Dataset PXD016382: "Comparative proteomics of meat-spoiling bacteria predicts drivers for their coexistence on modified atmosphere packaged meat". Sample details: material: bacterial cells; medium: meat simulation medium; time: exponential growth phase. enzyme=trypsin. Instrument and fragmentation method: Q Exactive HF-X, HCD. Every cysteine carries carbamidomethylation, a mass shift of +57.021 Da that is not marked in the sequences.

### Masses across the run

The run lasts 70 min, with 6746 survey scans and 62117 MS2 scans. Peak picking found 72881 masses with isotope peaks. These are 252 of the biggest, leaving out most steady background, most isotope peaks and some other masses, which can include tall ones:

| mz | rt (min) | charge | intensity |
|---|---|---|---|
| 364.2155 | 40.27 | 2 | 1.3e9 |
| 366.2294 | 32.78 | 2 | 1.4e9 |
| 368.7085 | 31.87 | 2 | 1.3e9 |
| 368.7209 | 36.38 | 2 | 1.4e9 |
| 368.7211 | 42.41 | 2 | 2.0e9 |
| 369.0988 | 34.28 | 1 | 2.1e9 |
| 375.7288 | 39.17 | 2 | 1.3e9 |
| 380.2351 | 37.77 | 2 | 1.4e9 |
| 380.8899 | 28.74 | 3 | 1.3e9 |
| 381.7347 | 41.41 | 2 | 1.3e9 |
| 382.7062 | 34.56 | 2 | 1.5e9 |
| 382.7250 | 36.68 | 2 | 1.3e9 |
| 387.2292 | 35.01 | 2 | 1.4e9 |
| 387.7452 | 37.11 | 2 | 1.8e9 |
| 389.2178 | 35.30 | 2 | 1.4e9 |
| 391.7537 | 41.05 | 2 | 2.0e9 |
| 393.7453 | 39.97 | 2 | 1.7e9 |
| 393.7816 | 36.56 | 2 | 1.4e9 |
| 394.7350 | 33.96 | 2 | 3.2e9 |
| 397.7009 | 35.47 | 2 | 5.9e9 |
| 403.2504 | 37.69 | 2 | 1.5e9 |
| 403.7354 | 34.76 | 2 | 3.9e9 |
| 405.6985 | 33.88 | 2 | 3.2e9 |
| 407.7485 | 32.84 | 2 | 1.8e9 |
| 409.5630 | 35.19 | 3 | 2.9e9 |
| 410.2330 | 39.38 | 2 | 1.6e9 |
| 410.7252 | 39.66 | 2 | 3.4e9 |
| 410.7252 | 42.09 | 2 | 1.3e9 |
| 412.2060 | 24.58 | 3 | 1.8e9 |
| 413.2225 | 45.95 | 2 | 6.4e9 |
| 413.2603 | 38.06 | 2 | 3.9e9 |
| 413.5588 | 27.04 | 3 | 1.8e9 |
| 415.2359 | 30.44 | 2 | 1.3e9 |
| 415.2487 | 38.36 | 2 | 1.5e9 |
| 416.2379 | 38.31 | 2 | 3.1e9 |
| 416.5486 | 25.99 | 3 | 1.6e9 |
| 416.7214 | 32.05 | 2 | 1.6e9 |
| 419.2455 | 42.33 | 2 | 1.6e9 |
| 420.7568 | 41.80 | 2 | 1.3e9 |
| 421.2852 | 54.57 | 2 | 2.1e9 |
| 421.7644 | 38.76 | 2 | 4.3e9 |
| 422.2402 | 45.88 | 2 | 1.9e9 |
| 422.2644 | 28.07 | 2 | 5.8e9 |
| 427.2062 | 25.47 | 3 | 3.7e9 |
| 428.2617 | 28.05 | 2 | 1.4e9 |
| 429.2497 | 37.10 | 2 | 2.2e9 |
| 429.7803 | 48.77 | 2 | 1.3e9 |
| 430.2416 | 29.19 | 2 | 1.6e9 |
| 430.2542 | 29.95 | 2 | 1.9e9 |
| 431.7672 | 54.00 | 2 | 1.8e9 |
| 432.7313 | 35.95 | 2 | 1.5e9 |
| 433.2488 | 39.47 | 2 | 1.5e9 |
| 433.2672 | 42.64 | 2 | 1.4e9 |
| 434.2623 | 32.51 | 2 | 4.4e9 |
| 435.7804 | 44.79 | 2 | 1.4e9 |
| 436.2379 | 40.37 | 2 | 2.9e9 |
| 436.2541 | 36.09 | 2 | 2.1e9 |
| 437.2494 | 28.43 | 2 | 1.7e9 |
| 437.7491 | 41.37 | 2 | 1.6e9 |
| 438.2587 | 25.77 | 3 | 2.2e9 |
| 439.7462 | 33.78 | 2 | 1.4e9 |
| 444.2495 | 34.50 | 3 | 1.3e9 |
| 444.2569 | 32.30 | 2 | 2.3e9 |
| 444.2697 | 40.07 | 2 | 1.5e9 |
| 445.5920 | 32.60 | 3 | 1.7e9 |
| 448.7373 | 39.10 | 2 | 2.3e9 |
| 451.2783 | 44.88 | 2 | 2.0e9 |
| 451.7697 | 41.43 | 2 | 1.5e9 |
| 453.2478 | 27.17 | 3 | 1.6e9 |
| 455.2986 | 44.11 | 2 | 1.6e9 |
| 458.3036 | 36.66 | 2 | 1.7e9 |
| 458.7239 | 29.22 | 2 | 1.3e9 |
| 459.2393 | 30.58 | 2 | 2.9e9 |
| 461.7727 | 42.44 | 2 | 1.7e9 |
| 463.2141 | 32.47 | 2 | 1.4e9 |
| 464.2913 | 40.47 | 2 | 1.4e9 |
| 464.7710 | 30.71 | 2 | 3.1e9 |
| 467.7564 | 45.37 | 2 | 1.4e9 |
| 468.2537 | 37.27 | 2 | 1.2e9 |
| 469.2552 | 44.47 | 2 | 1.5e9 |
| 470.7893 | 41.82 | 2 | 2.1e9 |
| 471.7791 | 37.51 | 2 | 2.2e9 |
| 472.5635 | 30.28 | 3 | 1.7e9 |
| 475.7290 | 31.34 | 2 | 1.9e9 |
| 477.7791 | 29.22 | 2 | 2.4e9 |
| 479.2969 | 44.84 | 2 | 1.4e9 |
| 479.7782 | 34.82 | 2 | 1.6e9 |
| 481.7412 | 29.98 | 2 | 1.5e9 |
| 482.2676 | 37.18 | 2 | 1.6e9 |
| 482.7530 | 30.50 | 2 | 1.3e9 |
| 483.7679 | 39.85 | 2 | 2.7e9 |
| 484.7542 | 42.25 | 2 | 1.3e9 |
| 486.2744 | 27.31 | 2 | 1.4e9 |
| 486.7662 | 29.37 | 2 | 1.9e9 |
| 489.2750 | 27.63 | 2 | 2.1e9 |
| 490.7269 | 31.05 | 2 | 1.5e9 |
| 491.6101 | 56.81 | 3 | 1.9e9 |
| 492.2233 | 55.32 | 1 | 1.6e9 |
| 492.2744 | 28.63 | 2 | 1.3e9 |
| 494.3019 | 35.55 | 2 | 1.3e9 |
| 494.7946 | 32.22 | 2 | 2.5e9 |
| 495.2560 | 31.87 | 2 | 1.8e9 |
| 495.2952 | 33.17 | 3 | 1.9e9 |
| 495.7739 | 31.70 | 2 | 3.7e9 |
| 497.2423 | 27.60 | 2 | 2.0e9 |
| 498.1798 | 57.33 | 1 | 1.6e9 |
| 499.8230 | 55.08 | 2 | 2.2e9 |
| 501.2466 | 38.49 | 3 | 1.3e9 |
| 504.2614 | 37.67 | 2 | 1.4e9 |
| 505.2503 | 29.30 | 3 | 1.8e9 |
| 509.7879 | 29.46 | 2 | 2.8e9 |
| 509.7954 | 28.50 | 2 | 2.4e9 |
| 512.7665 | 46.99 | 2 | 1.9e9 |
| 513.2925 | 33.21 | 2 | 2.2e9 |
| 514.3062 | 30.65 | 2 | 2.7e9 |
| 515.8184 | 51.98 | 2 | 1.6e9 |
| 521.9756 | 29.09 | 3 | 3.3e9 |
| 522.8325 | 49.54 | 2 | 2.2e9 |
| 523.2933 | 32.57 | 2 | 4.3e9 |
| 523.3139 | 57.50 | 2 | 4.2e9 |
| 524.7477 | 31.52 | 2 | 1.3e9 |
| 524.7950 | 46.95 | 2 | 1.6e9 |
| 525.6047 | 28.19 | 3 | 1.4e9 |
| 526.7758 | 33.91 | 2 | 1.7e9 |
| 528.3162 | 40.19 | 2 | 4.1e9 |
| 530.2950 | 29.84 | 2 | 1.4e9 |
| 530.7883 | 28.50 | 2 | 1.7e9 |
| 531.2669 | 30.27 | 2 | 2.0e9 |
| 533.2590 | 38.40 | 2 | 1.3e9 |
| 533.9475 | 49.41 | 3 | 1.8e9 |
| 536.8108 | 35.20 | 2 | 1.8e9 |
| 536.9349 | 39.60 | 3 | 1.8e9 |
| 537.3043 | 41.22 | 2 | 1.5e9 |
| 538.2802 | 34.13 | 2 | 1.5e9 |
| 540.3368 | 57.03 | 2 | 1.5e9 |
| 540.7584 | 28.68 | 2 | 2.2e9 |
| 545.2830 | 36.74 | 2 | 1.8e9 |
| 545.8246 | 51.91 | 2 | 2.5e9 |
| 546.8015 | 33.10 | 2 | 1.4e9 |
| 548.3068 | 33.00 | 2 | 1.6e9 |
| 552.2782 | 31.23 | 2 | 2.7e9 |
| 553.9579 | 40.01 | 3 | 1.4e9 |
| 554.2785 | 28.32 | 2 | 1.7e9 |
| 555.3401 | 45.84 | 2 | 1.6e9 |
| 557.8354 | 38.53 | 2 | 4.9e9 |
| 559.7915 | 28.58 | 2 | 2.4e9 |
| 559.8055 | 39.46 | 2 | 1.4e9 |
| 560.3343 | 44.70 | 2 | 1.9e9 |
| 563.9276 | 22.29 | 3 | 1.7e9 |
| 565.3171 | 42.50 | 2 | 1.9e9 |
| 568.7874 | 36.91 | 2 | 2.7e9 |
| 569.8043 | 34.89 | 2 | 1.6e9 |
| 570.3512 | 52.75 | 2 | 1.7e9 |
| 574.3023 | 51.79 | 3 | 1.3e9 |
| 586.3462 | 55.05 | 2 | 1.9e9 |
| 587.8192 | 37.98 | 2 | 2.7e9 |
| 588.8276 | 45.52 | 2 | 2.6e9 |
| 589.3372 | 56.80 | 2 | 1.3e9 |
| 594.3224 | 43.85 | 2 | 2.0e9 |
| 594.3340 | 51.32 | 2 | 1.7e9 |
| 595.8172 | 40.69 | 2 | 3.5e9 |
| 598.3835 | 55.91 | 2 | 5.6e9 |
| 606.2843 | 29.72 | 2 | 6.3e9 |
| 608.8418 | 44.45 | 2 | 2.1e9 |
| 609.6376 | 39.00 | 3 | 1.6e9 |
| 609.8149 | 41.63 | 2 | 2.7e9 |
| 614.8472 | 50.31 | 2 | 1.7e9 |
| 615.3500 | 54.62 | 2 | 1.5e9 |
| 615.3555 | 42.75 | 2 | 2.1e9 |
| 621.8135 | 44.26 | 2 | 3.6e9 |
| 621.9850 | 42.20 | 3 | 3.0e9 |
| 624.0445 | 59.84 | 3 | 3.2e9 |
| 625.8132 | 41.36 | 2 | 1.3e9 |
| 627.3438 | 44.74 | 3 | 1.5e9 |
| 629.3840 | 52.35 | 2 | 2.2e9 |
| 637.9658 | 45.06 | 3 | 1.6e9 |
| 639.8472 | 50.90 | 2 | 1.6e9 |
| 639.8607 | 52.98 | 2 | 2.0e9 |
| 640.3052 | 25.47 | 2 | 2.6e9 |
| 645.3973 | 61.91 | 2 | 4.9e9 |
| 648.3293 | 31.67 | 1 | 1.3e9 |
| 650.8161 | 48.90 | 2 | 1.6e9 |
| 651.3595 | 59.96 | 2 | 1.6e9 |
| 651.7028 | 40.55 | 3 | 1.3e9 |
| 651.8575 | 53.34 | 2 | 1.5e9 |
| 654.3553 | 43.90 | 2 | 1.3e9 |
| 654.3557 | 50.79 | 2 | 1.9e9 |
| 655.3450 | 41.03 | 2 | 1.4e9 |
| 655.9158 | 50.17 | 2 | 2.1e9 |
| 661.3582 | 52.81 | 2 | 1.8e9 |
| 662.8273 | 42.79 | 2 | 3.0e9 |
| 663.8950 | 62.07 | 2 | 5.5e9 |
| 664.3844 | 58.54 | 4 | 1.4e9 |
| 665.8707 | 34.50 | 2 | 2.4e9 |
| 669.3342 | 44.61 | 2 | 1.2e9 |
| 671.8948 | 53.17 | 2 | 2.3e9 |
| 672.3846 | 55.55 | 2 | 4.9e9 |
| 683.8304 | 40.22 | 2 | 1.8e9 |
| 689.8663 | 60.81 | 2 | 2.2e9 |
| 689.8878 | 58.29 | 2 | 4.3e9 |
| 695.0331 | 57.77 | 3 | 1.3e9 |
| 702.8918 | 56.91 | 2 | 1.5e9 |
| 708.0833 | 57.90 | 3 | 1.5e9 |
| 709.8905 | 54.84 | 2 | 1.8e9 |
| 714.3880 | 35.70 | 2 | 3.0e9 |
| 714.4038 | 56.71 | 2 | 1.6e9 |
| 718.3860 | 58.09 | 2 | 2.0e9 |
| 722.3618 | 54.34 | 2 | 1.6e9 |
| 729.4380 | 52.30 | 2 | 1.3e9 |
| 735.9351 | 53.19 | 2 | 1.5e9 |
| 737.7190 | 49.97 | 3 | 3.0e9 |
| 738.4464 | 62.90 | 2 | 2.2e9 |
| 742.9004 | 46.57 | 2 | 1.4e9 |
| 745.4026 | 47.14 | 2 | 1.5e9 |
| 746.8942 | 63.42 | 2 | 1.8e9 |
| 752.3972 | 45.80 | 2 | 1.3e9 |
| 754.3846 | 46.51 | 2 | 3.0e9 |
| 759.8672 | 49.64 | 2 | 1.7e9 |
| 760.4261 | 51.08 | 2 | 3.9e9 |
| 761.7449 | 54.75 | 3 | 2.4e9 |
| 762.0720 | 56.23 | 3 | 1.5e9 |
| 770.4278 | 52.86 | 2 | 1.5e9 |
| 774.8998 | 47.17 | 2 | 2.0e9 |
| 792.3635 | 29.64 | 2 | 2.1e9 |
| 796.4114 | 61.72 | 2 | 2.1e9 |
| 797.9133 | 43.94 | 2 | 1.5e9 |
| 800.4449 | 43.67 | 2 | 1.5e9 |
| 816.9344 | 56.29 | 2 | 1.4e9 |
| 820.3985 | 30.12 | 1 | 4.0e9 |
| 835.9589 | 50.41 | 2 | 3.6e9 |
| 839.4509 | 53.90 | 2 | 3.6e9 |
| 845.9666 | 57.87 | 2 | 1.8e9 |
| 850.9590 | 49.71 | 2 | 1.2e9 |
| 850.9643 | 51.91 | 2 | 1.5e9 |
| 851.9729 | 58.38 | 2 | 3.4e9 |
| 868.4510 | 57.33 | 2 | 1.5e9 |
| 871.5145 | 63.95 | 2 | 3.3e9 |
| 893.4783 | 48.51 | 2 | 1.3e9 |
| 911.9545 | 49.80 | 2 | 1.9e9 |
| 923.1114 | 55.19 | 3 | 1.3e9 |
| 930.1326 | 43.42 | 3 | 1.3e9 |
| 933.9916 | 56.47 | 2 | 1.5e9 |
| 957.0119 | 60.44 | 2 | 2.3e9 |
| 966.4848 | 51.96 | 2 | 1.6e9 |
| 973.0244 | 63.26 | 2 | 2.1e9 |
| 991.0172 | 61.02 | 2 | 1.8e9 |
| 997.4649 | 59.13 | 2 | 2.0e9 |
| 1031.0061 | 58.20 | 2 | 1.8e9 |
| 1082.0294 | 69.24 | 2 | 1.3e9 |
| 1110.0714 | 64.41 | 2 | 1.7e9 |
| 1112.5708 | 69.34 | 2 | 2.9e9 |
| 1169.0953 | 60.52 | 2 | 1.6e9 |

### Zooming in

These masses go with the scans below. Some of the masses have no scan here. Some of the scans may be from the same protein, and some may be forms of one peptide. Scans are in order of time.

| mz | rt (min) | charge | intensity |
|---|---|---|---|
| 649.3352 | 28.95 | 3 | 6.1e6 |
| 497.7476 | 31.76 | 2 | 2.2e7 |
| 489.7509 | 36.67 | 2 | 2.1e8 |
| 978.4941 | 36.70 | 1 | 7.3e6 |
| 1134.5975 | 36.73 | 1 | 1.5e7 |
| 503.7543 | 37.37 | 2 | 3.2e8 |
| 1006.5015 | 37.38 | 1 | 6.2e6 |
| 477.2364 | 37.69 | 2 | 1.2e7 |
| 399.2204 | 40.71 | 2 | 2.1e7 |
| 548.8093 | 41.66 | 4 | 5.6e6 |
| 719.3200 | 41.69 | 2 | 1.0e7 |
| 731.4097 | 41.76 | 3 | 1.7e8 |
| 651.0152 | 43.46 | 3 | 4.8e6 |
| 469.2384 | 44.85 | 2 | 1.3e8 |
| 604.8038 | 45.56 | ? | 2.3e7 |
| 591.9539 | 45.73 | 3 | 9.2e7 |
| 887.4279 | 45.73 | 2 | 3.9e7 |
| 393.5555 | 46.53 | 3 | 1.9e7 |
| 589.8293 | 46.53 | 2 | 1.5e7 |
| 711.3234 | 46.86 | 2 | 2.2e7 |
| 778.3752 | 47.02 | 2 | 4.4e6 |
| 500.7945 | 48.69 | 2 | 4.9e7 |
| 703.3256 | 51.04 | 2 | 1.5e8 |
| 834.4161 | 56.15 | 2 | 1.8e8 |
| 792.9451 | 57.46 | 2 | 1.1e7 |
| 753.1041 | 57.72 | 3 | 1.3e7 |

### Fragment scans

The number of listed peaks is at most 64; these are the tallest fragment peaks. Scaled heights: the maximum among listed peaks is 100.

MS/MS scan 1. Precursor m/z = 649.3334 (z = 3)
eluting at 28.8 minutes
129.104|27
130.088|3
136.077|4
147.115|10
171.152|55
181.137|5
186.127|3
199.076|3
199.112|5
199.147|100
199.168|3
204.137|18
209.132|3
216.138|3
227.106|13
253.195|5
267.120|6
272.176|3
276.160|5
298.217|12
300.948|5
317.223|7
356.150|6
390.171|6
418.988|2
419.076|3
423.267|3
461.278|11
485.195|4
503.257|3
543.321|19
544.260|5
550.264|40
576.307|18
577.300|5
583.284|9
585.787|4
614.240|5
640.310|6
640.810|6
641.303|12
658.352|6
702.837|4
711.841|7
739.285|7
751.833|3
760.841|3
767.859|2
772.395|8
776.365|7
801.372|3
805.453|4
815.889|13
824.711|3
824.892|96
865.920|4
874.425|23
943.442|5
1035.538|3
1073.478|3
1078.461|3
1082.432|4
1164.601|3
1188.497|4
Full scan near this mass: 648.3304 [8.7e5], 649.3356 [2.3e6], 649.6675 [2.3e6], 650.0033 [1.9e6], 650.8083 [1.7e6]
Top hit: VVVPEEEETETKN[Deamidated]GKEK
Estimated confidence: 0.99
Other possibilities: n/a
Peaks accounted for: 199.147 -> b_2, 824.892 -> y_14(2+), 171.152 -> a_2, 550.264 -> y_14(3+), 129.104 -> y_1-H2O, 874.425 -> y_15(2+), 576.307 -> y_5, 815.889 -> y_14-H2O(2+), 227.106 -> internal PE, 298.217 -> b_3, 461.278 -> y_4, 147.115 -> y_1, 583.284 -> y_15(3+), 776.365 -> y_13(2+), 711.841 -> y_12(2+), 356.150 -> internal PEE, 199.112 -> internal PE-CO, 614.240 -> internal PEEEE, 276.160 -> y_2, 181.137 -> b_2-H2O, 865.920 -> y_15-NH3(2+), 702.837 -> y_12-H2O(2+), 805.453 -> y_7, 485.195 -> internal PEEE, 130.088 -> y_1-NH3, 1035.538 -> y_9, 186.127 -> internal GK, 767.859 -> y_13-NH3(2+)

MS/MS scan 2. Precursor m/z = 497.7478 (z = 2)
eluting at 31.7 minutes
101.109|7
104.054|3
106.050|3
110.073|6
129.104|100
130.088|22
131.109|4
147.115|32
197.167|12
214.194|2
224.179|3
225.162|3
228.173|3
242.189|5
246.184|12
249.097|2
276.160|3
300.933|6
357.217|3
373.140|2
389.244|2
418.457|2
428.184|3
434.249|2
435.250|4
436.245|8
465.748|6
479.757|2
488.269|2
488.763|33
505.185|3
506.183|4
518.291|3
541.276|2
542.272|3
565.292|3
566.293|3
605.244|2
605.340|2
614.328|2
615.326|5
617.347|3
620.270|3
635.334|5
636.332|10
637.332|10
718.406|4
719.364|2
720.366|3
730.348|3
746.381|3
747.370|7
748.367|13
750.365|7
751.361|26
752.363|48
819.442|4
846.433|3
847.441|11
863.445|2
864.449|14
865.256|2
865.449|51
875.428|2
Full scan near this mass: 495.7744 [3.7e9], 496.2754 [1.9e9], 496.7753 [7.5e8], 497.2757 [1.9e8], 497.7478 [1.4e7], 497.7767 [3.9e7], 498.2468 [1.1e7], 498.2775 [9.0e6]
Top hit: M[Oxidation]ETVELEK
Estimated confidence: 0.90
Other possibilities: n/a
Peaks accounted for: 129.104 -> y_1-H2O, 147.115 -> y_1, 130.088 -> y_1-NH3, 847.441 -> y_7, 101.109 -> immonium K, 465.748 -> precursor-CH4SO(2+), 718.406 -> y_6, 617.347 -> y_5, 276.160 -> y_2, 518.291 -> y_4, 104.054 -> immonium M, 389.244 -> y_3, 249.097 -> a_2

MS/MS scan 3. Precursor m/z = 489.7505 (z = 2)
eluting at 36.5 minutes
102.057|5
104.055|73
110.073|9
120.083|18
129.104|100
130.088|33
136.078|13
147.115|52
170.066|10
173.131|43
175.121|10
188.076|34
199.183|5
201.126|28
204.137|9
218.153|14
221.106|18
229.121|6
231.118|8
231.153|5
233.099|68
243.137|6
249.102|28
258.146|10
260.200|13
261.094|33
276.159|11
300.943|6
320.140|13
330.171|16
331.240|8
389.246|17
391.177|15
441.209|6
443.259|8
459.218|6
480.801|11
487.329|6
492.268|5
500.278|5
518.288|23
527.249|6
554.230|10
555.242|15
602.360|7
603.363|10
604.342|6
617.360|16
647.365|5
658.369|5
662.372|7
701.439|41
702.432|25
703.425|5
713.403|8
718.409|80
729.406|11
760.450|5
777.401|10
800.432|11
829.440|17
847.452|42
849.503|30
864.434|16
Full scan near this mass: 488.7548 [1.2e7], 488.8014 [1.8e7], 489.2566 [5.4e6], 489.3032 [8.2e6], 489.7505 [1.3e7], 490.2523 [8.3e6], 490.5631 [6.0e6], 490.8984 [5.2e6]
Relative to scan 2, the neutral mass is about 15.99 Da lighter. The peaks in common include scan 2's y_1, y_2, y_3, y_4, y_5, y_6 and y_7.
Top hit: METVELEK
Estimated confidence: 0.99
Other possibilities: n/a
Peaks accounted for: 129.104 -> y_1-H2O, 718.409 -> y_6, 104.055 -> immonium M, 233.099 -> a_2, 147.115 -> y_1, 173.131 -> internal TV-CO, 847.452 -> y_7, 130.088 -> y_1-NH3, 261.094 -> b_2, 201.126 -> internal TV, 518.288 -> y_4, 389.246 -> y_3, 829.440 -> y_7-H2O, 617.360 -> y_5, 330.171 -> internal ETV, 276.159 -> y_2, 258.146 -> y_2-H2O, 443.259 -> internal TVEL, 459.218 -> internal ETVE, 243.137 -> internal EL, 229.121 -> internal VE, 500.278 -> y_4-H2O, 102.057 -> immonium E

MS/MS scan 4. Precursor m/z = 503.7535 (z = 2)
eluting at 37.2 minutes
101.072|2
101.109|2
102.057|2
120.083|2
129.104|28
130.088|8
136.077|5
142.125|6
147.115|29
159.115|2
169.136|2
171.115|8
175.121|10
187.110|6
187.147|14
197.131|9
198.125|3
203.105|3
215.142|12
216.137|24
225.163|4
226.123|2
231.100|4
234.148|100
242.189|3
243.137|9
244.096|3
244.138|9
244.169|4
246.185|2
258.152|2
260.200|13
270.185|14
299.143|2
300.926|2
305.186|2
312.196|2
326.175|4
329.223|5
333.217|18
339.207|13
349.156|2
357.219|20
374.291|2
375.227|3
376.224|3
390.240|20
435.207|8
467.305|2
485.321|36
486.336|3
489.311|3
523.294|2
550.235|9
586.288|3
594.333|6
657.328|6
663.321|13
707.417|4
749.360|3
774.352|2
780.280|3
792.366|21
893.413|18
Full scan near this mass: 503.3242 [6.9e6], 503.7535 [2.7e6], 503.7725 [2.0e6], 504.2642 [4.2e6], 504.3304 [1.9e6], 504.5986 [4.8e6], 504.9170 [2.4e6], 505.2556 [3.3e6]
Top hit: ITEIDMER
Estimated confidence: 0.99
Other possibilities: n/a
Peaks accounted for: 792.366 -> y_6, 893.413 -> y_7, 187.147 -> a_2, 663.321 -> y_5, 215.142 -> b_2, 175.121 -> y_1, 197.131 -> b_2-H2O, 550.235 -> y_4, 435.207 -> y_3, 326.175 -> b_3-H2O, 102.057 -> immonium E, 774.352 -> y_6-H2O

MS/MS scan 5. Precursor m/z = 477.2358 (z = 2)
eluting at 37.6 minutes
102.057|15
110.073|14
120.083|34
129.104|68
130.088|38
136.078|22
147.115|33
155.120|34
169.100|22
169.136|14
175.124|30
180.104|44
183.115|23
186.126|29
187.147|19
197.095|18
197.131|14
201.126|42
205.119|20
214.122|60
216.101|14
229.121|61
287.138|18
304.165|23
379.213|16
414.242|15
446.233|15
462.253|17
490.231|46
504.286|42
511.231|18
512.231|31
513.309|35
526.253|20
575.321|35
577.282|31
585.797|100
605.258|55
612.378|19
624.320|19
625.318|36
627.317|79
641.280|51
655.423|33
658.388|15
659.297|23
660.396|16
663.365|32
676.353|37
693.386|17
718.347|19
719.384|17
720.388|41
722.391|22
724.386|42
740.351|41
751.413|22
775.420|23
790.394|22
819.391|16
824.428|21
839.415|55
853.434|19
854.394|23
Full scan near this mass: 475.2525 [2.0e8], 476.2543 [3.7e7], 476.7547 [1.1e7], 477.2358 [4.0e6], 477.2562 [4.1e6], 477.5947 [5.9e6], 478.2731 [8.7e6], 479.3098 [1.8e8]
Top hit: VNVDM[Oxidation]FGR
Estimated confidence: 0.99
Other possibilities: n/a
Peaks accounted for: 214.122 -> b_2, 641.280 -> y_5, 740.351 -> y_6, 676.353 -> y_6-CH4SO, 120.083 -> immonium F, 577.282 -> y_5-CH4SO, 175.124 -> y_1, 186.126 -> a_2, 854.394 -> y_7, 790.394 -> y_7-CH4SO, 526.253 -> y_4, 197.095 -> b_2-NH3, 462.253 -> y_4-CH4SO, 379.213 -> y_3

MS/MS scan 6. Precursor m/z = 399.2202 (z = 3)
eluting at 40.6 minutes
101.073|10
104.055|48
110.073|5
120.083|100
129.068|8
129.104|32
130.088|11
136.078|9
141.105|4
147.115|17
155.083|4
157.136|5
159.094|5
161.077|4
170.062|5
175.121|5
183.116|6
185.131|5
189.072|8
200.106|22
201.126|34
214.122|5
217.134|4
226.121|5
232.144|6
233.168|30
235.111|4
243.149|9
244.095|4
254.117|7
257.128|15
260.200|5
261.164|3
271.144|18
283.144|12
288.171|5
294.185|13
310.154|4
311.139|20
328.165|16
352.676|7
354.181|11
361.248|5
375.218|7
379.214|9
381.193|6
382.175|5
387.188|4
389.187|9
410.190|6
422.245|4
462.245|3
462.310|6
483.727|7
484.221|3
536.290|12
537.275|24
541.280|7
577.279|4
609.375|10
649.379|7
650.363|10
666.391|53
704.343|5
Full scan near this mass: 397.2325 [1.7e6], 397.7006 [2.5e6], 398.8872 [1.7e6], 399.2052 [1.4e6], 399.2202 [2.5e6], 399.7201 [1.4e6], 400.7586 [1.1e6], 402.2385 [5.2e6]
Top hit: unidentified

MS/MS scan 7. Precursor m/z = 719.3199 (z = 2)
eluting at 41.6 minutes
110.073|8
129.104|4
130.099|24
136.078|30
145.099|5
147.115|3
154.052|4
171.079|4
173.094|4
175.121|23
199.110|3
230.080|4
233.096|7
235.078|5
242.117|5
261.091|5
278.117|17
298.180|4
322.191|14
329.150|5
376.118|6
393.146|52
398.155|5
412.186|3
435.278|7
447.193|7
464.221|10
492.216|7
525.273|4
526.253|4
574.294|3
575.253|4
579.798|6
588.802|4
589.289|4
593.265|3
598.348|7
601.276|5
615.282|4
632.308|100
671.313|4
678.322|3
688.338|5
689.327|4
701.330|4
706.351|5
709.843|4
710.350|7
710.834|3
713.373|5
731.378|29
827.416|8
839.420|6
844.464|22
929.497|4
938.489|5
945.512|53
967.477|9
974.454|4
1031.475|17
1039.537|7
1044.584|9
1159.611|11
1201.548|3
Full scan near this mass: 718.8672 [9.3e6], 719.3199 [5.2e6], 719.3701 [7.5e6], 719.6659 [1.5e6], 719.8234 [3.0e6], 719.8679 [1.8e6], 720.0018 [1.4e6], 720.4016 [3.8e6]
Top hit: ATSM[Oxidation]GM[Oxidation]NDYIFR
Estimated confidence: 0.99
Other possibilities: n/a
Peaks accounted for: 136.078 -> immonium Y, 175.121 -> y_1, 1031.475 -> y_8, 322.191 -> y_2, 967.477 -> y_8-CH4SO, 827.416 -> y_6, 598.348 -> y_4, 435.278 -> y_3, 713.373 -> y_5, 242.117 -> b_3-H2O, 145.099 -> a_2, 173.094 -> b_2, 974.454 -> y_7, 1201.548 -> y_10-CH4SO

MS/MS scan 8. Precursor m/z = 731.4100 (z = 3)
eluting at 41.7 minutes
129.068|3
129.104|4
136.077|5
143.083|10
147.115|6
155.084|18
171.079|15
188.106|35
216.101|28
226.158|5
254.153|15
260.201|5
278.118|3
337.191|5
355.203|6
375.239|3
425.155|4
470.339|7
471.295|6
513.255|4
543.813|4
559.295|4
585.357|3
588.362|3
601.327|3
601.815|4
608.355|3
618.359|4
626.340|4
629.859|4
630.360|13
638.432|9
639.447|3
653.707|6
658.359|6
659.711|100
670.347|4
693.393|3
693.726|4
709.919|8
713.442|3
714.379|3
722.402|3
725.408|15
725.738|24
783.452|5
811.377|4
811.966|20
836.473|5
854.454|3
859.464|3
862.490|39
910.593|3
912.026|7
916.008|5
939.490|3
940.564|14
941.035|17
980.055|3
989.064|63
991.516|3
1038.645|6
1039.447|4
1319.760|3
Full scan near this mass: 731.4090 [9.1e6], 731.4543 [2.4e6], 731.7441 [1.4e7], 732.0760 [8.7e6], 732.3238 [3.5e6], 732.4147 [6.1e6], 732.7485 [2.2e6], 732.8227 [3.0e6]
Top hit: NTPGVTGFVGSHGAGSKPAPLLK
Estimated confidence: 0.99
Other possibilities: n/a
Peaks accounted for: 659.711 -> y_21(3+), 989.064 -> y_21(2+), 862.490 -> y_18(2+), 188.106 -> a_2, 216.101 -> b_2, 725.738 -> precursor-NH3(3+), 811.966 -> y_17(2+), 155.084 -> internal PG, 725.408 -> precursor-H2O(3+), 254.153 -> internal PGV, 638.432 -> y_6, 709.919 -> y_15(2+), 470.339 -> y_4, 912.026 -> y_19(2+), 147.115 -> y_1, 355.203 -> internal TPGV, 1038.645 -> y_11, 226.158 -> internal KP, 783.452 -> y_16(2+), 260.201 -> y_2, 129.104 -> y_1-H2O, 693.726 -> y_22(3+) iso1, 559.295 -> internal PGVTGF, 129.068 -> internal GA, 910.593 -> y_9, 980.055 -> y_21-H2O(2+), 588.362 -> y_12(2+), 1319.760 -> y_14, 693.393 -> y_22(3+)
Looks chimeric with: FLDHIVEHPNLK (2+, m/z 731.41): 513.255 -> b_4, 608.355 -> y_5, 626.340 -> b_5, 836.473 -> y_7, 854.454 -> b_7, 991.516 -> b_8

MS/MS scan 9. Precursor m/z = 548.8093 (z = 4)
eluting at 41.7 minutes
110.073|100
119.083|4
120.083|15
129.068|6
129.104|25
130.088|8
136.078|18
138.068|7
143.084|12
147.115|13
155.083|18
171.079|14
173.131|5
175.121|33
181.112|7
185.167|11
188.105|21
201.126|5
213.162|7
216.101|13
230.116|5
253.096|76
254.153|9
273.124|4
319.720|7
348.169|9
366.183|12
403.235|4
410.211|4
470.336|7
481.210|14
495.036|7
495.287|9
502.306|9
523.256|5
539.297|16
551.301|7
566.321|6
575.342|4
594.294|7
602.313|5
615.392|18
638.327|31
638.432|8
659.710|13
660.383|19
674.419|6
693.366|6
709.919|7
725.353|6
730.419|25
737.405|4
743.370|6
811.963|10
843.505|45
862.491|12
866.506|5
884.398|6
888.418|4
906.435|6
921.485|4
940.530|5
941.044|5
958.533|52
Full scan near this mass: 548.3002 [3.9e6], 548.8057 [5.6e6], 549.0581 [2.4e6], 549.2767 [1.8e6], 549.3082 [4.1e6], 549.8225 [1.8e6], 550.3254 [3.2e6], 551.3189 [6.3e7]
The same neutral mass as scan 8, at another charge and at about the same time. Shared peaks include that scan's b_2, y_1, y_4, y_6, y_15(2+), y_17(2+), y_18(2+) and y_21(3+).
Top hit: NTPGVTGFVGSHGAGSKPAPLLK
Estimated confidence: 0.90
Other possibilities: n/a
Peaks accounted for: 110.073 -> immonium H, 129.104 -> y_1-H2O, 188.105 -> a_2, 660.383 -> y_14(2+), 120.083 -> immonium F, 216.101 -> b_2, 147.115 -> y_1, 659.710 -> y_21(3+), 862.491 -> y_18(2+), 811.963 -> y_17(2+), 254.153 -> internal PGV, 495.287 -> y_21(4+) iso1, 638.432 -> y_6, 130.088 -> y_1-NH3, 470.336 -> y_4, 709.919 -> y_15(2+), 319.720 -> y_6(2+), 495.036 -> y_21(4+), 940.530 -> y_20(2+), 273.124 -> internal GAGS

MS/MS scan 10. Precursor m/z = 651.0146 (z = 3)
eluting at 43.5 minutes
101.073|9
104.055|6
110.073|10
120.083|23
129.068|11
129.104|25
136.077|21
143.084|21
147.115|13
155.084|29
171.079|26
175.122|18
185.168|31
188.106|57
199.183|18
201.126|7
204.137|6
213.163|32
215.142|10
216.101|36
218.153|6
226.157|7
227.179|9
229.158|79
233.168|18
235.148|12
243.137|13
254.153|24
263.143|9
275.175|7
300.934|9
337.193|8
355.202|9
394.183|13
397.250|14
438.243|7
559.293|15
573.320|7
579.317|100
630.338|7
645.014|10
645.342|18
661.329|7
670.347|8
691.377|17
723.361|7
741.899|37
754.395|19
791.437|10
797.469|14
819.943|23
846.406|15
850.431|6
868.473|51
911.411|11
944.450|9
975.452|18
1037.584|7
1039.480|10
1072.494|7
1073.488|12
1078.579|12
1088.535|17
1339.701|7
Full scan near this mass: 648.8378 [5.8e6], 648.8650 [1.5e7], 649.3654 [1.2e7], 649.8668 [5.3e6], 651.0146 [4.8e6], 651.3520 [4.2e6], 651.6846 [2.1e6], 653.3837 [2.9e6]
Relative to scan 9, this peptide measures about 241.19 Da lighter. Recurring here: scan 9's b_2. Shifted by that mass, divided by the ion's charge: scan 9's y_6 to 397.250 (y_4 here), y_17(2+) to 691.377 (y_15(2+) here), y_18(2+) to 741.899 (y_16(2+) here), y_20(2+) to 819.943 (y_18(2+) here), y_21(3+) to 579.317 (y_19(3+) here).
Top hit: NTPGVTGFVGSHGAGSKPAPL
Estimated confidence: 0.90
Other possibilities: n/a
Peaks accounted for: 579.317 -> y_19(3+), 229.158 -> y_2, 188.106 -> a_2, 868.473 -> y_19(2+), 741.899 -> y_16(2+), 216.101 -> b_2, 254.153 -> internal PGV, 120.083 -> immonium F, 819.943 -> y_18(2+), 645.342 -> precursor-NH3(3+), 691.377 -> y_15(2+), 559.293 -> internal PGVTGF, 397.250 -> y_4, 797.469 -> y_9, 1078.579 -> y_12, 645.014 -> precursor-H2O(3+), 791.437 -> y_17(2+), 110.073 -> immonium H, 355.202 -> internal TPGV, 661.329 -> b_15-H2O(2+)

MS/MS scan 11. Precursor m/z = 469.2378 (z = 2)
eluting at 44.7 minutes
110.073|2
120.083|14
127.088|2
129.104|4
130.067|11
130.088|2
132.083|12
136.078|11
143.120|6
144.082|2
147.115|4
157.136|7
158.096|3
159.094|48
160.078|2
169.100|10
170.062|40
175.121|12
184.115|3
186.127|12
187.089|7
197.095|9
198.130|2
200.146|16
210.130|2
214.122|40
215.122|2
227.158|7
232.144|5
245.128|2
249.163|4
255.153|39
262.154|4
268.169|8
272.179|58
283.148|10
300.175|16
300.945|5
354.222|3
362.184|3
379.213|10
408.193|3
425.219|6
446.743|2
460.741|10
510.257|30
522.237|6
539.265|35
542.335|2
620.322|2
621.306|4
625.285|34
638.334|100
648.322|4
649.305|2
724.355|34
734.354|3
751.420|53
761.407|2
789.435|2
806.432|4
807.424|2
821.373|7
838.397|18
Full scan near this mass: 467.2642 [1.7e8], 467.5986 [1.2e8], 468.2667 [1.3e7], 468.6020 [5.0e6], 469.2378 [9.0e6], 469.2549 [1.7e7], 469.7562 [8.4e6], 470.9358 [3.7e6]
Compared with scan 5, the neutral mass is about 16.00 Da lighter. The peaks in common include that scan's b_2, y_1 and y_3. Moved by the same mass: scan 5's y_4 to 510.257, y_5 to 625.285, y_6 to 724.355, y_7 to 838.397.
Top hit: VNVDMFGR
Estimated confidence: 0.99
Other possibilities: n/a
Peaks accounted for: 214.122 -> b_2, 625.285 -> y_5, 724.355 -> y_6, 510.257 -> y_4, 838.397 -> y_7, 120.083 -> immonium F, 175.121 -> y_1, 186.127 -> a_2, 379.213 -> y_3, 197.095 -> b_2-NH3, 821.373 -> y_7-NH3, 232.144 -> y_2, 158.096 -> y_1-NH3, 362.184 -> y_3-NH3
Looks chimeric with: WLVNYSR (2+, m/z 469.25): 262.154 -> y_2, 300.175 -> b_2, 425.219 -> y_3, 539.265 -> y_4, 638.334 -> y_5, 751.420 -> y_6

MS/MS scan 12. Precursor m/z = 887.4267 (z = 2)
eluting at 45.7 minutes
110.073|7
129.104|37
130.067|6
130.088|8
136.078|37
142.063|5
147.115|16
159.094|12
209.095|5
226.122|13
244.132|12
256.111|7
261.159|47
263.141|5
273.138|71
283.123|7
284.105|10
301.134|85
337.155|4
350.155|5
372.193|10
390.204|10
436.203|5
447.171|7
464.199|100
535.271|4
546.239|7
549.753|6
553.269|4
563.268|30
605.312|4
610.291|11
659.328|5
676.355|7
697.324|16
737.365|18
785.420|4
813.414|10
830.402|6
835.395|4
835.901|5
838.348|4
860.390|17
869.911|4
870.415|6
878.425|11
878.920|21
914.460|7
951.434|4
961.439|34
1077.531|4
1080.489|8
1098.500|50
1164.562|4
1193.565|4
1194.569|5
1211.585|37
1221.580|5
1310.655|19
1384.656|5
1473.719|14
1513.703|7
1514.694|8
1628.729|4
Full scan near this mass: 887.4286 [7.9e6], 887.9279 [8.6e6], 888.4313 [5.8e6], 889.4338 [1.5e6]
Top hit: NWYVLHTYSGYENK
Estimated confidence: 0.99
Other possibilities: n/a
Peaks accounted for: 464.199 -> b_3, 301.134 -> b_2, 273.138 -> a_2, 1098.500 -> y_9, 261.159 -> y_2, 1211.585 -> y_10, 136.078 -> immonium Y, 129.104 -> y_1-H2O, 961.439 -> y_8, 563.268 -> b_4, 878.920 -> precursor-NH3(2+), 1310.655 -> y_11, 737.365 -> y_12(2+), 860.390 -> y_7, 147.115 -> y_1, 697.324 -> y_6, 1473.719 -> y_12, 159.094 -> immonium W, 244.132 -> y_2-NH3, 878.425 -> precursor-H2O(2+), 610.291 -> y_5, 372.193 -> y_3-H2O, 813.414 -> b_6, 390.204 -> y_3, 284.105 -> b_2-NH3, 1080.489 -> y_9-H2O, 1514.694 -> b_12 iso1, 130.088 -> y_1-NH3, 447.171 -> b_3-NH3, 676.355 -> b_5, 110.073 -> immonium H, 283.123 -> b_2-H2O, 1513.703 -> b_12, 546.239 -> b_4-NH3, 914.460 -> b_7, 549.753 -> y_9(2+), 830.402 -> y_13(2+), 350.155 -> internal WY, 436.203 -> a_3, 659.328 -> b_5-NH3, 263.141 -> internal YV, 1194.569 -> y_10-NH3, 1221.580 -> b_10, 1384.656 -> b_11, 1164.562 -> b_9, 785.420 -> a_6, 553.269 -> y_4, 1193.565 -> y_10-H2O, 535.271 -> a_4, 1077.531 -> b_8

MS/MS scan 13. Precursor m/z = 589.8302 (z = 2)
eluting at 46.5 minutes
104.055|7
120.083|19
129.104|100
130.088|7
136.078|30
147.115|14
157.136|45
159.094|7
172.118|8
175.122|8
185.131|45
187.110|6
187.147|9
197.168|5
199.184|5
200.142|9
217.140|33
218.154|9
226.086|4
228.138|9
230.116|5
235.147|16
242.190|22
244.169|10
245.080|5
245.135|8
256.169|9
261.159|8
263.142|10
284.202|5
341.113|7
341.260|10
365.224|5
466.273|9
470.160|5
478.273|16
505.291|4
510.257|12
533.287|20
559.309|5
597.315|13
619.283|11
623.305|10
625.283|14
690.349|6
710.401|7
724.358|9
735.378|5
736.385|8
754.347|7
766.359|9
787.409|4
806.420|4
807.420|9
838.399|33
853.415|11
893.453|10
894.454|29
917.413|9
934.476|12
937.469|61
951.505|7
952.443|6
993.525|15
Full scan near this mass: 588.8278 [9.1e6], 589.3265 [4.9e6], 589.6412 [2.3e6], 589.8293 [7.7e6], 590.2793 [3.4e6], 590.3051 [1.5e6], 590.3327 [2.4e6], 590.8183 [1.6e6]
Relative to scan 11, the neutral mass is about 241.18 Da heavier. Recurring here: scan 11's y_1, y_4, y_5, y_6 and y_7.
Top hit: LKVNVDMFGR
Estimated confidence: 0.99
Other possibilities: n/a
Peaks accounted for: 937.469 -> y_8, 838.399 -> y_7, 242.190 -> b_2, 533.287 -> y_9(2+), 120.083 -> immonium F, 625.283 -> y_5, 510.257 -> y_4, 341.260 -> b_3, 724.358 -> y_6, 175.122 -> y_1, 104.055 -> immonium M
Looks chimeric with: ALVSATEMLNK (2+, m/z 588.82): 147.115 -> y_1, 185.131 -> b_2, 261.159 -> y_2, 284.202 -> b_3, 505.291 -> y_4, 735.378 -> y_6, 806.420 -> y_7, 893.453 -> y_8

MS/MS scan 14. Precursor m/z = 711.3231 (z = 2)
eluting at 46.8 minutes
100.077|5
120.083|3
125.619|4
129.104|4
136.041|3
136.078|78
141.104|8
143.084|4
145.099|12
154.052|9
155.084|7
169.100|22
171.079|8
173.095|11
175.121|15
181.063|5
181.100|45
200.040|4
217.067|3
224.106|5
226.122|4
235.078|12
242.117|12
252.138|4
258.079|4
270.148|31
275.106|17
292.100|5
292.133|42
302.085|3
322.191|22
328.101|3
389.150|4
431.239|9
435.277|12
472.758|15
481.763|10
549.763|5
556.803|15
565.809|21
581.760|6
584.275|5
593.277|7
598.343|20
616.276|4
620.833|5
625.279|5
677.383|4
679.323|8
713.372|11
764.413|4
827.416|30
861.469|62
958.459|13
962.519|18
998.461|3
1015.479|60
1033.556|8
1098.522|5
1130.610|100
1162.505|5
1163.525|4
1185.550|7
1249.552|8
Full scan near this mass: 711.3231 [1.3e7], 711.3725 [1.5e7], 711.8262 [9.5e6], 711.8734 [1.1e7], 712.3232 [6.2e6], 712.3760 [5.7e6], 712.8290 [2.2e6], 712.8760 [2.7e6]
Compared with scan 7, the neutral mass is about 15.99 Da lighter. The peaks in common include scan 7's b_2, y_1, y_2, y_3, y_4, y_5 and y_6. Shifted by that mass: scan 7's y_7 to 958.459, y_8 to 1015.479.
Top hit: ATSM[Oxidation]GMNDYIFR
Estimated confidence: 0.99
Other possibilities: n/a
Peaks accounted for: 136.078 -> immonium Y, 1015.479 -> y_8, 827.416 -> y_6, 322.191 -> y_2, 598.343 -> y_4, 175.121 -> y_1, 958.459 -> y_7, 435.277 -> y_3, 145.099 -> a_2, 242.117 -> b_3-H2O, 173.095 -> b_2, 713.372 -> y_5, 1249.552 -> y_10, 679.323 -> precursor-CH4SO(2+), 1185.550 -> y_10-CH4SO, 593.277 -> y_10-CH4SO(2+), 155.084 -> b_2-H2O, 581.760 -> y_9(2+), 549.763 -> y_9-CH4SO(2+), 1098.522 -> y_9-CH4SO, 625.279 -> y_10(2+), 292.100 -> internal SM[Oxidation]G, 389.150 -> b_4-H2O, 616.276 -> y_10-H2O(2+), 998.461 -> y_8-NH3, 120.083 -> immonium F
Looks chimeric with: YQPATPSFLNAGR (2+, m/z 711.37): 292.133 -> b_2, 677.383 -> y_6, 764.413 -> y_7, 861.469 -> y_8, 962.519 -> y_9, 1033.556 -> y_10, 1130.610 -> y_11

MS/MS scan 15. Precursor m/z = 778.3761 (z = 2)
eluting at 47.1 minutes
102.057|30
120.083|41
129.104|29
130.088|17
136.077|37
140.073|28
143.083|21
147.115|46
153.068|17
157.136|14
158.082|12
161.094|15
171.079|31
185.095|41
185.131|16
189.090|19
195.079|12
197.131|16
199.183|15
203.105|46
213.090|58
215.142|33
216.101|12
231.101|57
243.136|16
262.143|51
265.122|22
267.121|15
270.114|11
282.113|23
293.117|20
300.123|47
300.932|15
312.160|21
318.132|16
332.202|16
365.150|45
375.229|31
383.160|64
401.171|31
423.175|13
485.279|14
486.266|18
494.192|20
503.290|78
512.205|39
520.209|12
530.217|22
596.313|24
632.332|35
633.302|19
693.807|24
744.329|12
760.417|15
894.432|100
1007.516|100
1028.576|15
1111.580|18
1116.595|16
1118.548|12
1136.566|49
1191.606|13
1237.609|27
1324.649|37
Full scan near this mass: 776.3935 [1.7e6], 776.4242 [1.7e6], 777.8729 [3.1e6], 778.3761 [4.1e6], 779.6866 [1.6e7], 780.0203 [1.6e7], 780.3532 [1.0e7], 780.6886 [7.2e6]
Top hit: ETSTELDFEQIDK isolated at M+1
Estimated confidence: 0.99
Other possibilities: n/a
Peaks accounted for: 1007.516 -> y_8, 894.432 -> y_7, 503.290 -> y_4, 213.090 -> b_2-H2O, 231.101 -> b_2, 262.143 -> y_2, 1136.566 -> y_9, 300.123 -> b_3-H2O, 147.115 -> y_1, 203.105 -> a_2, 120.083 -> immonium F, 1324.649 -> y_11, 632.332 -> y_5, 215.142 -> internal EL-CO, 401.171 -> b_4-H2O, 375.229 -> y_3, 171.079 -> internal TS-H2O, 102.057 -> a_1, 129.104 -> y_1-H2O, 1237.609 -> y_10, 530.217 -> b_5-H2O, 189.090 -> internal TS, 486.266 -> y_4-NH3, 130.088 -> y_1-NH3, 243.136 -> internal EL, 318.132 -> b_3, 161.094 -> internal TS-CO, 485.279 -> y_4-H2O, 520.209 -> internal DFEQ, 1118.548 -> y_9-H2O

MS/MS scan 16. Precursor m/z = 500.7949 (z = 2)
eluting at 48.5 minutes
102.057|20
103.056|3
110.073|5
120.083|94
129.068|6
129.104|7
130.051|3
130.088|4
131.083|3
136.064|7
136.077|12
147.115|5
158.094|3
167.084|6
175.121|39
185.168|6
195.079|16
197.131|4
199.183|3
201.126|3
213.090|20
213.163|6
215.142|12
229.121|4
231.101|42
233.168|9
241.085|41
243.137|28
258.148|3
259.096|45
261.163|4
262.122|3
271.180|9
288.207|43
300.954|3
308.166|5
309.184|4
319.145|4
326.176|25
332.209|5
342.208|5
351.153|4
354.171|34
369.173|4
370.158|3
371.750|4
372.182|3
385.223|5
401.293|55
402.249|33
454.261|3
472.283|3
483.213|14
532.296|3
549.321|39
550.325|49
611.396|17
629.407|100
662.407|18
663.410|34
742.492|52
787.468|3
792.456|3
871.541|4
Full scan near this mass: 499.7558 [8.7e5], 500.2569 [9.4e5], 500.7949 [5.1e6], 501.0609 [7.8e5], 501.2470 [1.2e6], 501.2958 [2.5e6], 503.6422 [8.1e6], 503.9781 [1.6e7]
Top hit: EEIEVILR
Estimated confidence: 0.90
Other possibilities: n/a
Peaks accounted for: 629.407 -> y_5, 401.293 -> y_3, 742.492 -> y_6, 259.096 -> b_2, 288.207 -> y_2, 231.101 -> a_2, 241.085 -> b_2-H2O, 175.121 -> y_1, 354.171 -> b_3-H2O, 243.137 -> internal EI, 102.057 -> a_1, 611.396 -> y_5-H2O, 483.213 -> b_4-H2O, 215.142 -> internal EI-CO, 271.180 -> y_2-NH3, 185.168 -> internal VI-CO, 213.163 -> internal VI, 342.208 -> internal IEV, 871.541 -> y_7, 371.750 -> y_6(2+), 229.121 -> internal EV, 372.182 -> b_3, 201.126 -> internal EV-CO, 158.094 -> y_1-NH3

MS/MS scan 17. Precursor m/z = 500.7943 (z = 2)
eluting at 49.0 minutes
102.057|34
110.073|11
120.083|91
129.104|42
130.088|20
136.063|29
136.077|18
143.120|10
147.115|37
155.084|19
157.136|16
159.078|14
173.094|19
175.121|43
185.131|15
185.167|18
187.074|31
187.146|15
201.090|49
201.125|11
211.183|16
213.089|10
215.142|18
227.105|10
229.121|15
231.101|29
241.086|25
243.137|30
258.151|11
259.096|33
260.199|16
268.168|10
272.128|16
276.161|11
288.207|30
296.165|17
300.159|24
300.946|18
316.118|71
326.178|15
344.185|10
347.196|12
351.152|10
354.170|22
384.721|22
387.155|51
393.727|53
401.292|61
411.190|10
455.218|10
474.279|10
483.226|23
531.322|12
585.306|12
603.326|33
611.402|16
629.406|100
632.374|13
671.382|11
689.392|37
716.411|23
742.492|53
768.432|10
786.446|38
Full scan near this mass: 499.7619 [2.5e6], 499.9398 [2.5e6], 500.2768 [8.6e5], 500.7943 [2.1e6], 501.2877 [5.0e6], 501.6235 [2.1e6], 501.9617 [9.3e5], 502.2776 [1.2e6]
The same precursor as scan 16 and at about the same time. The peaks in common include scan 16's b_2, y_1, y_2, y_3, y_5 and y_6.
Top hit: EEIEVILR
Estimated confidence: 0.80
Other possibilities: n/a
Peaks accounted for: 629.406 -> y_5, 401.292 -> y_3, 742.492 -> y_6, 175.121 -> y_1, 102.057 -> a_1, 259.096 -> b_2, 288.207 -> y_2, 231.101 -> a_2, 241.086 -> b_2-H2O, 354.170 -> b_3-H2O, 611.402 -> y_5-H2O, 344.185 -> a_3
Looks chimeric with: KMTIELPGTALAEK (3+, m/z 501.29): 147.115 -> y_1, 276.161 -> y_2, 347.196 -> y_3, 474.279 -> b_4, 531.322 -> y_5, 603.326 -> b_5, 632.374 -> y_6, 689.392 -> y_7, 716.411 -> b_6, 786.446 -> y_8

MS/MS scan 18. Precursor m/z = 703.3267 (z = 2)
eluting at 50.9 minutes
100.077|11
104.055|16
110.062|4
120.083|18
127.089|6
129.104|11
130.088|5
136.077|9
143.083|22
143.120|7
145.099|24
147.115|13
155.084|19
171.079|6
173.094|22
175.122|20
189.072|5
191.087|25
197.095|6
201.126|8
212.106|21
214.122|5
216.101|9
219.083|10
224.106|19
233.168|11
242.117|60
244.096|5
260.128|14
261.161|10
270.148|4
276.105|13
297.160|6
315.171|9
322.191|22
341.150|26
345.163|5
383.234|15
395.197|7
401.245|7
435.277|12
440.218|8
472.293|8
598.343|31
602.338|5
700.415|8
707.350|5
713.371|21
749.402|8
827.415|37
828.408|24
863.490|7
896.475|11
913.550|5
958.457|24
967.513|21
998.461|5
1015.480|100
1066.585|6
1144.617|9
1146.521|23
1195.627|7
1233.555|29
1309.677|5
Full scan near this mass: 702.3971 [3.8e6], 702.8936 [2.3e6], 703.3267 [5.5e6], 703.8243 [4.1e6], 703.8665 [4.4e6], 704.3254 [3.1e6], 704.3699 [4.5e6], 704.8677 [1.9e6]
Relative to scan 14, the neutral mass is about 15.99 Da lighter. Recurring here: scan 14's y_1, y_2, y_3, y_4, y_5, y_6, y_7 and y_8. Moved by the same mass: scan 14's y_10 to 1233.555.
Top hit: ATSMGMNDYIFR
Estimated confidence: 0.99
Other possibilities: n/a
Peaks accounted for: 1015.480 -> y_8, 242.117 -> b_3-H2O, 827.415 -> y_6, 598.343 -> y_4, 1233.555 -> y_10, 191.087 -> internal SM-CO, 958.457 -> y_7, 145.099 -> a_2, 1146.521 -> y_9, 322.191 -> y_2, 173.094 -> b_2, 713.371 -> y_5, 175.122 -> y_1, 155.084 -> b_2-H2O, 120.083 -> immonium F, 104.055 -> immonium M, 260.128 -> b_3, 276.105 -> internal SMG, 435.277 -> y_3, 233.168 -> internal IF-CO, 219.083 -> internal SM, 261.161 -> internal IF, 136.077 -> immonium Y, 189.072 -> internal MG, 998.461 -> y_8-NH3

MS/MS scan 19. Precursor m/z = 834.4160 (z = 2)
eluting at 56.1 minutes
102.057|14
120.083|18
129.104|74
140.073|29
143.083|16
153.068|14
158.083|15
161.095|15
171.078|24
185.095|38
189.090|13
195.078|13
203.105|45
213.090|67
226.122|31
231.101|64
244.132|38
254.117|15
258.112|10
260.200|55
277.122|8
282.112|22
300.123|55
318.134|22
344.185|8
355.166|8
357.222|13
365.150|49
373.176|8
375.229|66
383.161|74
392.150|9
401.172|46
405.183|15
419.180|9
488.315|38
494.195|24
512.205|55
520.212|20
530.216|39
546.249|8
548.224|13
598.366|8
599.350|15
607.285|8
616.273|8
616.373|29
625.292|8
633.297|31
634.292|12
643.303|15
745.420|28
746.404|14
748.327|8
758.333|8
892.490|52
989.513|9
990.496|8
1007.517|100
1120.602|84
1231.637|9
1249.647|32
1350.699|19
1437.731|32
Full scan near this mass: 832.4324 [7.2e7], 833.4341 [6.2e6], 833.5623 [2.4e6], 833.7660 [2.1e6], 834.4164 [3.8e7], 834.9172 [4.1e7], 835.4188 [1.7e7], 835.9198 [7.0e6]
Top hit: ETSTELDFEQIDKL
Estimated confidence: 0.99
Other possibilities: n/a
Peaks accounted for: 1007.517 -> y_8, 1120.602 -> y_9, 213.090 -> b_2-H2O, 375.229 -> y_3, 231.101 -> b_2, 260.200 -> y_2, 300.123 -> b_3-H2O, 892.490 -> y_7, 401.172 -> b_4-H2O, 203.105 -> a_2, 530.216 -> b_5-H2O, 488.315 -> y_4, 244.132 -> internal DK, 1437.731 -> y_12, 1249.647 -> y_10, 616.373 -> y_5, 745.420 -> y_6, 171.078 -> internal TS-H2O, 318.134 -> b_3, 520.212 -> internal DFEQ, 1350.699 -> y_11, 120.083 -> immonium F, 643.303 -> b_6-H2O, 599.350 -> y_5-NH3, 161.095 -> internal TS-CO, 405.183 -> internal FEQ, 102.057 -> a_1, 189.090 -> internal TS, 548.224 -> b_5, 258.112 -> internal EQ, 989.513 -> y_8-H2O, 419.180 -> b_4, 392.150 -> internal DFE, 1231.637 -> y_10-H2O, 758.333 -> b_7-H2O, 277.122 -> internal FE, 990.496 -> y_8-NH3, 598.366 -> y_5-H2O, 344.185 -> internal TEL

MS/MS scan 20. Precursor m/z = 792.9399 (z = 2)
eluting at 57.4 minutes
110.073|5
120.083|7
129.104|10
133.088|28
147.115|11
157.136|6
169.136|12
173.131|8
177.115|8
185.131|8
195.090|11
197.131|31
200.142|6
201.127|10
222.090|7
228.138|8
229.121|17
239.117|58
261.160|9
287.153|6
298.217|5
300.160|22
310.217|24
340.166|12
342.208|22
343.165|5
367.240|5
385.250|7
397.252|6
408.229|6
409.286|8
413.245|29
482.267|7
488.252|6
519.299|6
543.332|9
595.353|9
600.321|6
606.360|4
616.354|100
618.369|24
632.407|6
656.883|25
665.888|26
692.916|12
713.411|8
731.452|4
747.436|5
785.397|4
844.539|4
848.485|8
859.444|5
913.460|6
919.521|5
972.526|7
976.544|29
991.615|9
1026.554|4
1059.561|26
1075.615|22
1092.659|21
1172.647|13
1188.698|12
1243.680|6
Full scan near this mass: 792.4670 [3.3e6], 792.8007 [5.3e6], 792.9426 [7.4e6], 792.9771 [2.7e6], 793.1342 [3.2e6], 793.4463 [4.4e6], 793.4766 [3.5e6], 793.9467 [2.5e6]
Top hit: IDLALSLQDPPFQK
Estimated confidence: 0.90
Other possibilities: n/a
Peaks accounted for: 616.354 -> y_5, 413.245 -> b_4, 1059.561 -> y_9, 300.160 -> internal DLA, 342.208 -> b_3, 229.121 -> b_2, 1172.647 -> y_10, 147.115 -> y_1, 201.127 -> a_2, 129.104 -> y_1-H2O, 595.353 -> b_6-H2O, 972.526 -> y_8, 385.250 -> a_4, 120.083 -> immonium F, 1243.680 -> y_11, 519.299 -> y_4, 859.444 -> y_7, 298.217 -> internal LAL

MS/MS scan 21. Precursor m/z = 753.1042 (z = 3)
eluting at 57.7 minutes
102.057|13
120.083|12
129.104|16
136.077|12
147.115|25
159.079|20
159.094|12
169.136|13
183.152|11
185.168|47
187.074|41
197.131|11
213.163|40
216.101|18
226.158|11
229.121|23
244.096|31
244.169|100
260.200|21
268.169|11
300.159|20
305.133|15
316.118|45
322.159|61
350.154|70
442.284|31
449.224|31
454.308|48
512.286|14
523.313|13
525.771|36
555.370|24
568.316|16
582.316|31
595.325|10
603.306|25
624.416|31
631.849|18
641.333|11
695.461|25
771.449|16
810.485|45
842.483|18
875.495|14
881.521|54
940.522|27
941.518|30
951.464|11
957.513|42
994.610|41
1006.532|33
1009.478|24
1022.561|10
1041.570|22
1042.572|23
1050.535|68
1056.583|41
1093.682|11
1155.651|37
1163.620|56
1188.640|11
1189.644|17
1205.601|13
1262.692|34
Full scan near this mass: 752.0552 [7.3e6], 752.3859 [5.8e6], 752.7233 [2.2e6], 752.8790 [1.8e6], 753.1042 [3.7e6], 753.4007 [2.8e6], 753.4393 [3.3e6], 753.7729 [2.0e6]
Top hit: VLADLGHTDQIVIADAGLPIPK isolated at M+1
Estimated confidence: 0.90
Other possibilities: n/a
Peaks accounted for: 244.169 -> y_2, 1050.535 -> b_10, 1163.620 -> b_11, 881.521 -> y_9, 454.308 -> y_4, 185.168 -> a_2, 810.485 -> y_8, 994.610 -> y_10, 187.074 -> internal AD, 213.163 -> b_2, 525.771 -> b_10(2+), 1262.692 -> b_12, 244.096 -> internal DQ, 582.316 -> b_11(2+), 624.416 -> y_6, 941.518 -> b_19-H2O(2+), 695.461 -> y_7, 147.115 -> y_1, 229.121 -> internal DL, 159.079 -> internal AD-CO, 300.159 -> internal LAD, 216.101 -> internal DQ-CO, 631.849 -> b_12(2+), 129.104 -> y_1-H2O, 226.158 -> y_2-H2O, 268.169 -> internal GLP, 1093.682 -> y_11

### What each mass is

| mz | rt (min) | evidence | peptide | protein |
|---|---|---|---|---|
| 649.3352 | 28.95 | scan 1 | VVVPEEEETETKN[Deamidated]GKEK | nusG |
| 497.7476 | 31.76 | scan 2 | M[Oxidation]ETVELEK | nusG |
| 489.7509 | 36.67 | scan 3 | METVELEK | nusG |
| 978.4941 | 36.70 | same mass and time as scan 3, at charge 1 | METVELEK | nusG |
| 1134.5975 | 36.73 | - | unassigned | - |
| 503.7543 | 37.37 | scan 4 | ITEIDMER | nusG |
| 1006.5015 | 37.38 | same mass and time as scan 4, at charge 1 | ITEIDMER | nusG |
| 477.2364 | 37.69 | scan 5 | VNVDM[Oxidation]FGR | nusG |
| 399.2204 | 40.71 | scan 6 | unassigned | - |
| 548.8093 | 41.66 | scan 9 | NTPGVTGFVGSHGAGSKPAPLLK | nusG |
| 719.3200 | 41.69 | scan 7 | ATSM[Oxidation]GM[Oxidation]NDYIFR | nusG |
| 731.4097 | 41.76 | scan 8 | NTPGVTGFVGSHGAGSKPAPLLK | nusG |
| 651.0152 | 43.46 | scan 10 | NTPGVTGFVGSHGAGSKPAPL | nusG |
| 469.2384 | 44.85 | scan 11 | VNVDMFGR | nusG |
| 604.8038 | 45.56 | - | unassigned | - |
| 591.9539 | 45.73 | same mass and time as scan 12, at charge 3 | NWYVLHTYSGYENK | nusG |
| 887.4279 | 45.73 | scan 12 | NWYVLHTYSGYENK | nusG |
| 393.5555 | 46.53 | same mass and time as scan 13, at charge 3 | LKVNVDMFGR | nusG |
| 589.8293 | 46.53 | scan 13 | LKVNVDMFGR | nusG |
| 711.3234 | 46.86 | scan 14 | ATSM[Oxidation]GMNDYIFR | nusG |
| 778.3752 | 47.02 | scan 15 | ETSTELDFEQIDK isolated at M+1 | nusG |
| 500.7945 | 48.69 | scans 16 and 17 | EEIEVILR | nusG |
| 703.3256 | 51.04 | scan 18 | ATSMGMNDYIFR | nusG |
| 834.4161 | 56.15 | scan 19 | ETSTELDFEQIDKL | nusG |
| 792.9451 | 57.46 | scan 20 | IDLALSLQDPPFQK | rbsD |
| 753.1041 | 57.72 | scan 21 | VLADLGHTDQIVIADAGLPIPK isolated at M+1 | rbsD |

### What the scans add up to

- Scans 1, 2, 3, 4, 5, 7, 8, 9, 10, 11, 12, 13, 14, 15, 16, 18 and 19: 12 peptides of Transcription termination/antitermination protein NusG (nusG, A0A2R7ZTQ0). These scans cover residues 1-22, 31-59, 86-116, 149-156 and 159-182 of its 182 residues. Scan 17 may belong here too.
- Scans 20 and 21: 2 peptides of D-ribose pyranase (rbsD, A0A2R8A0S3). These scans cover residues 14-35 and 40-53 of its 131 residues.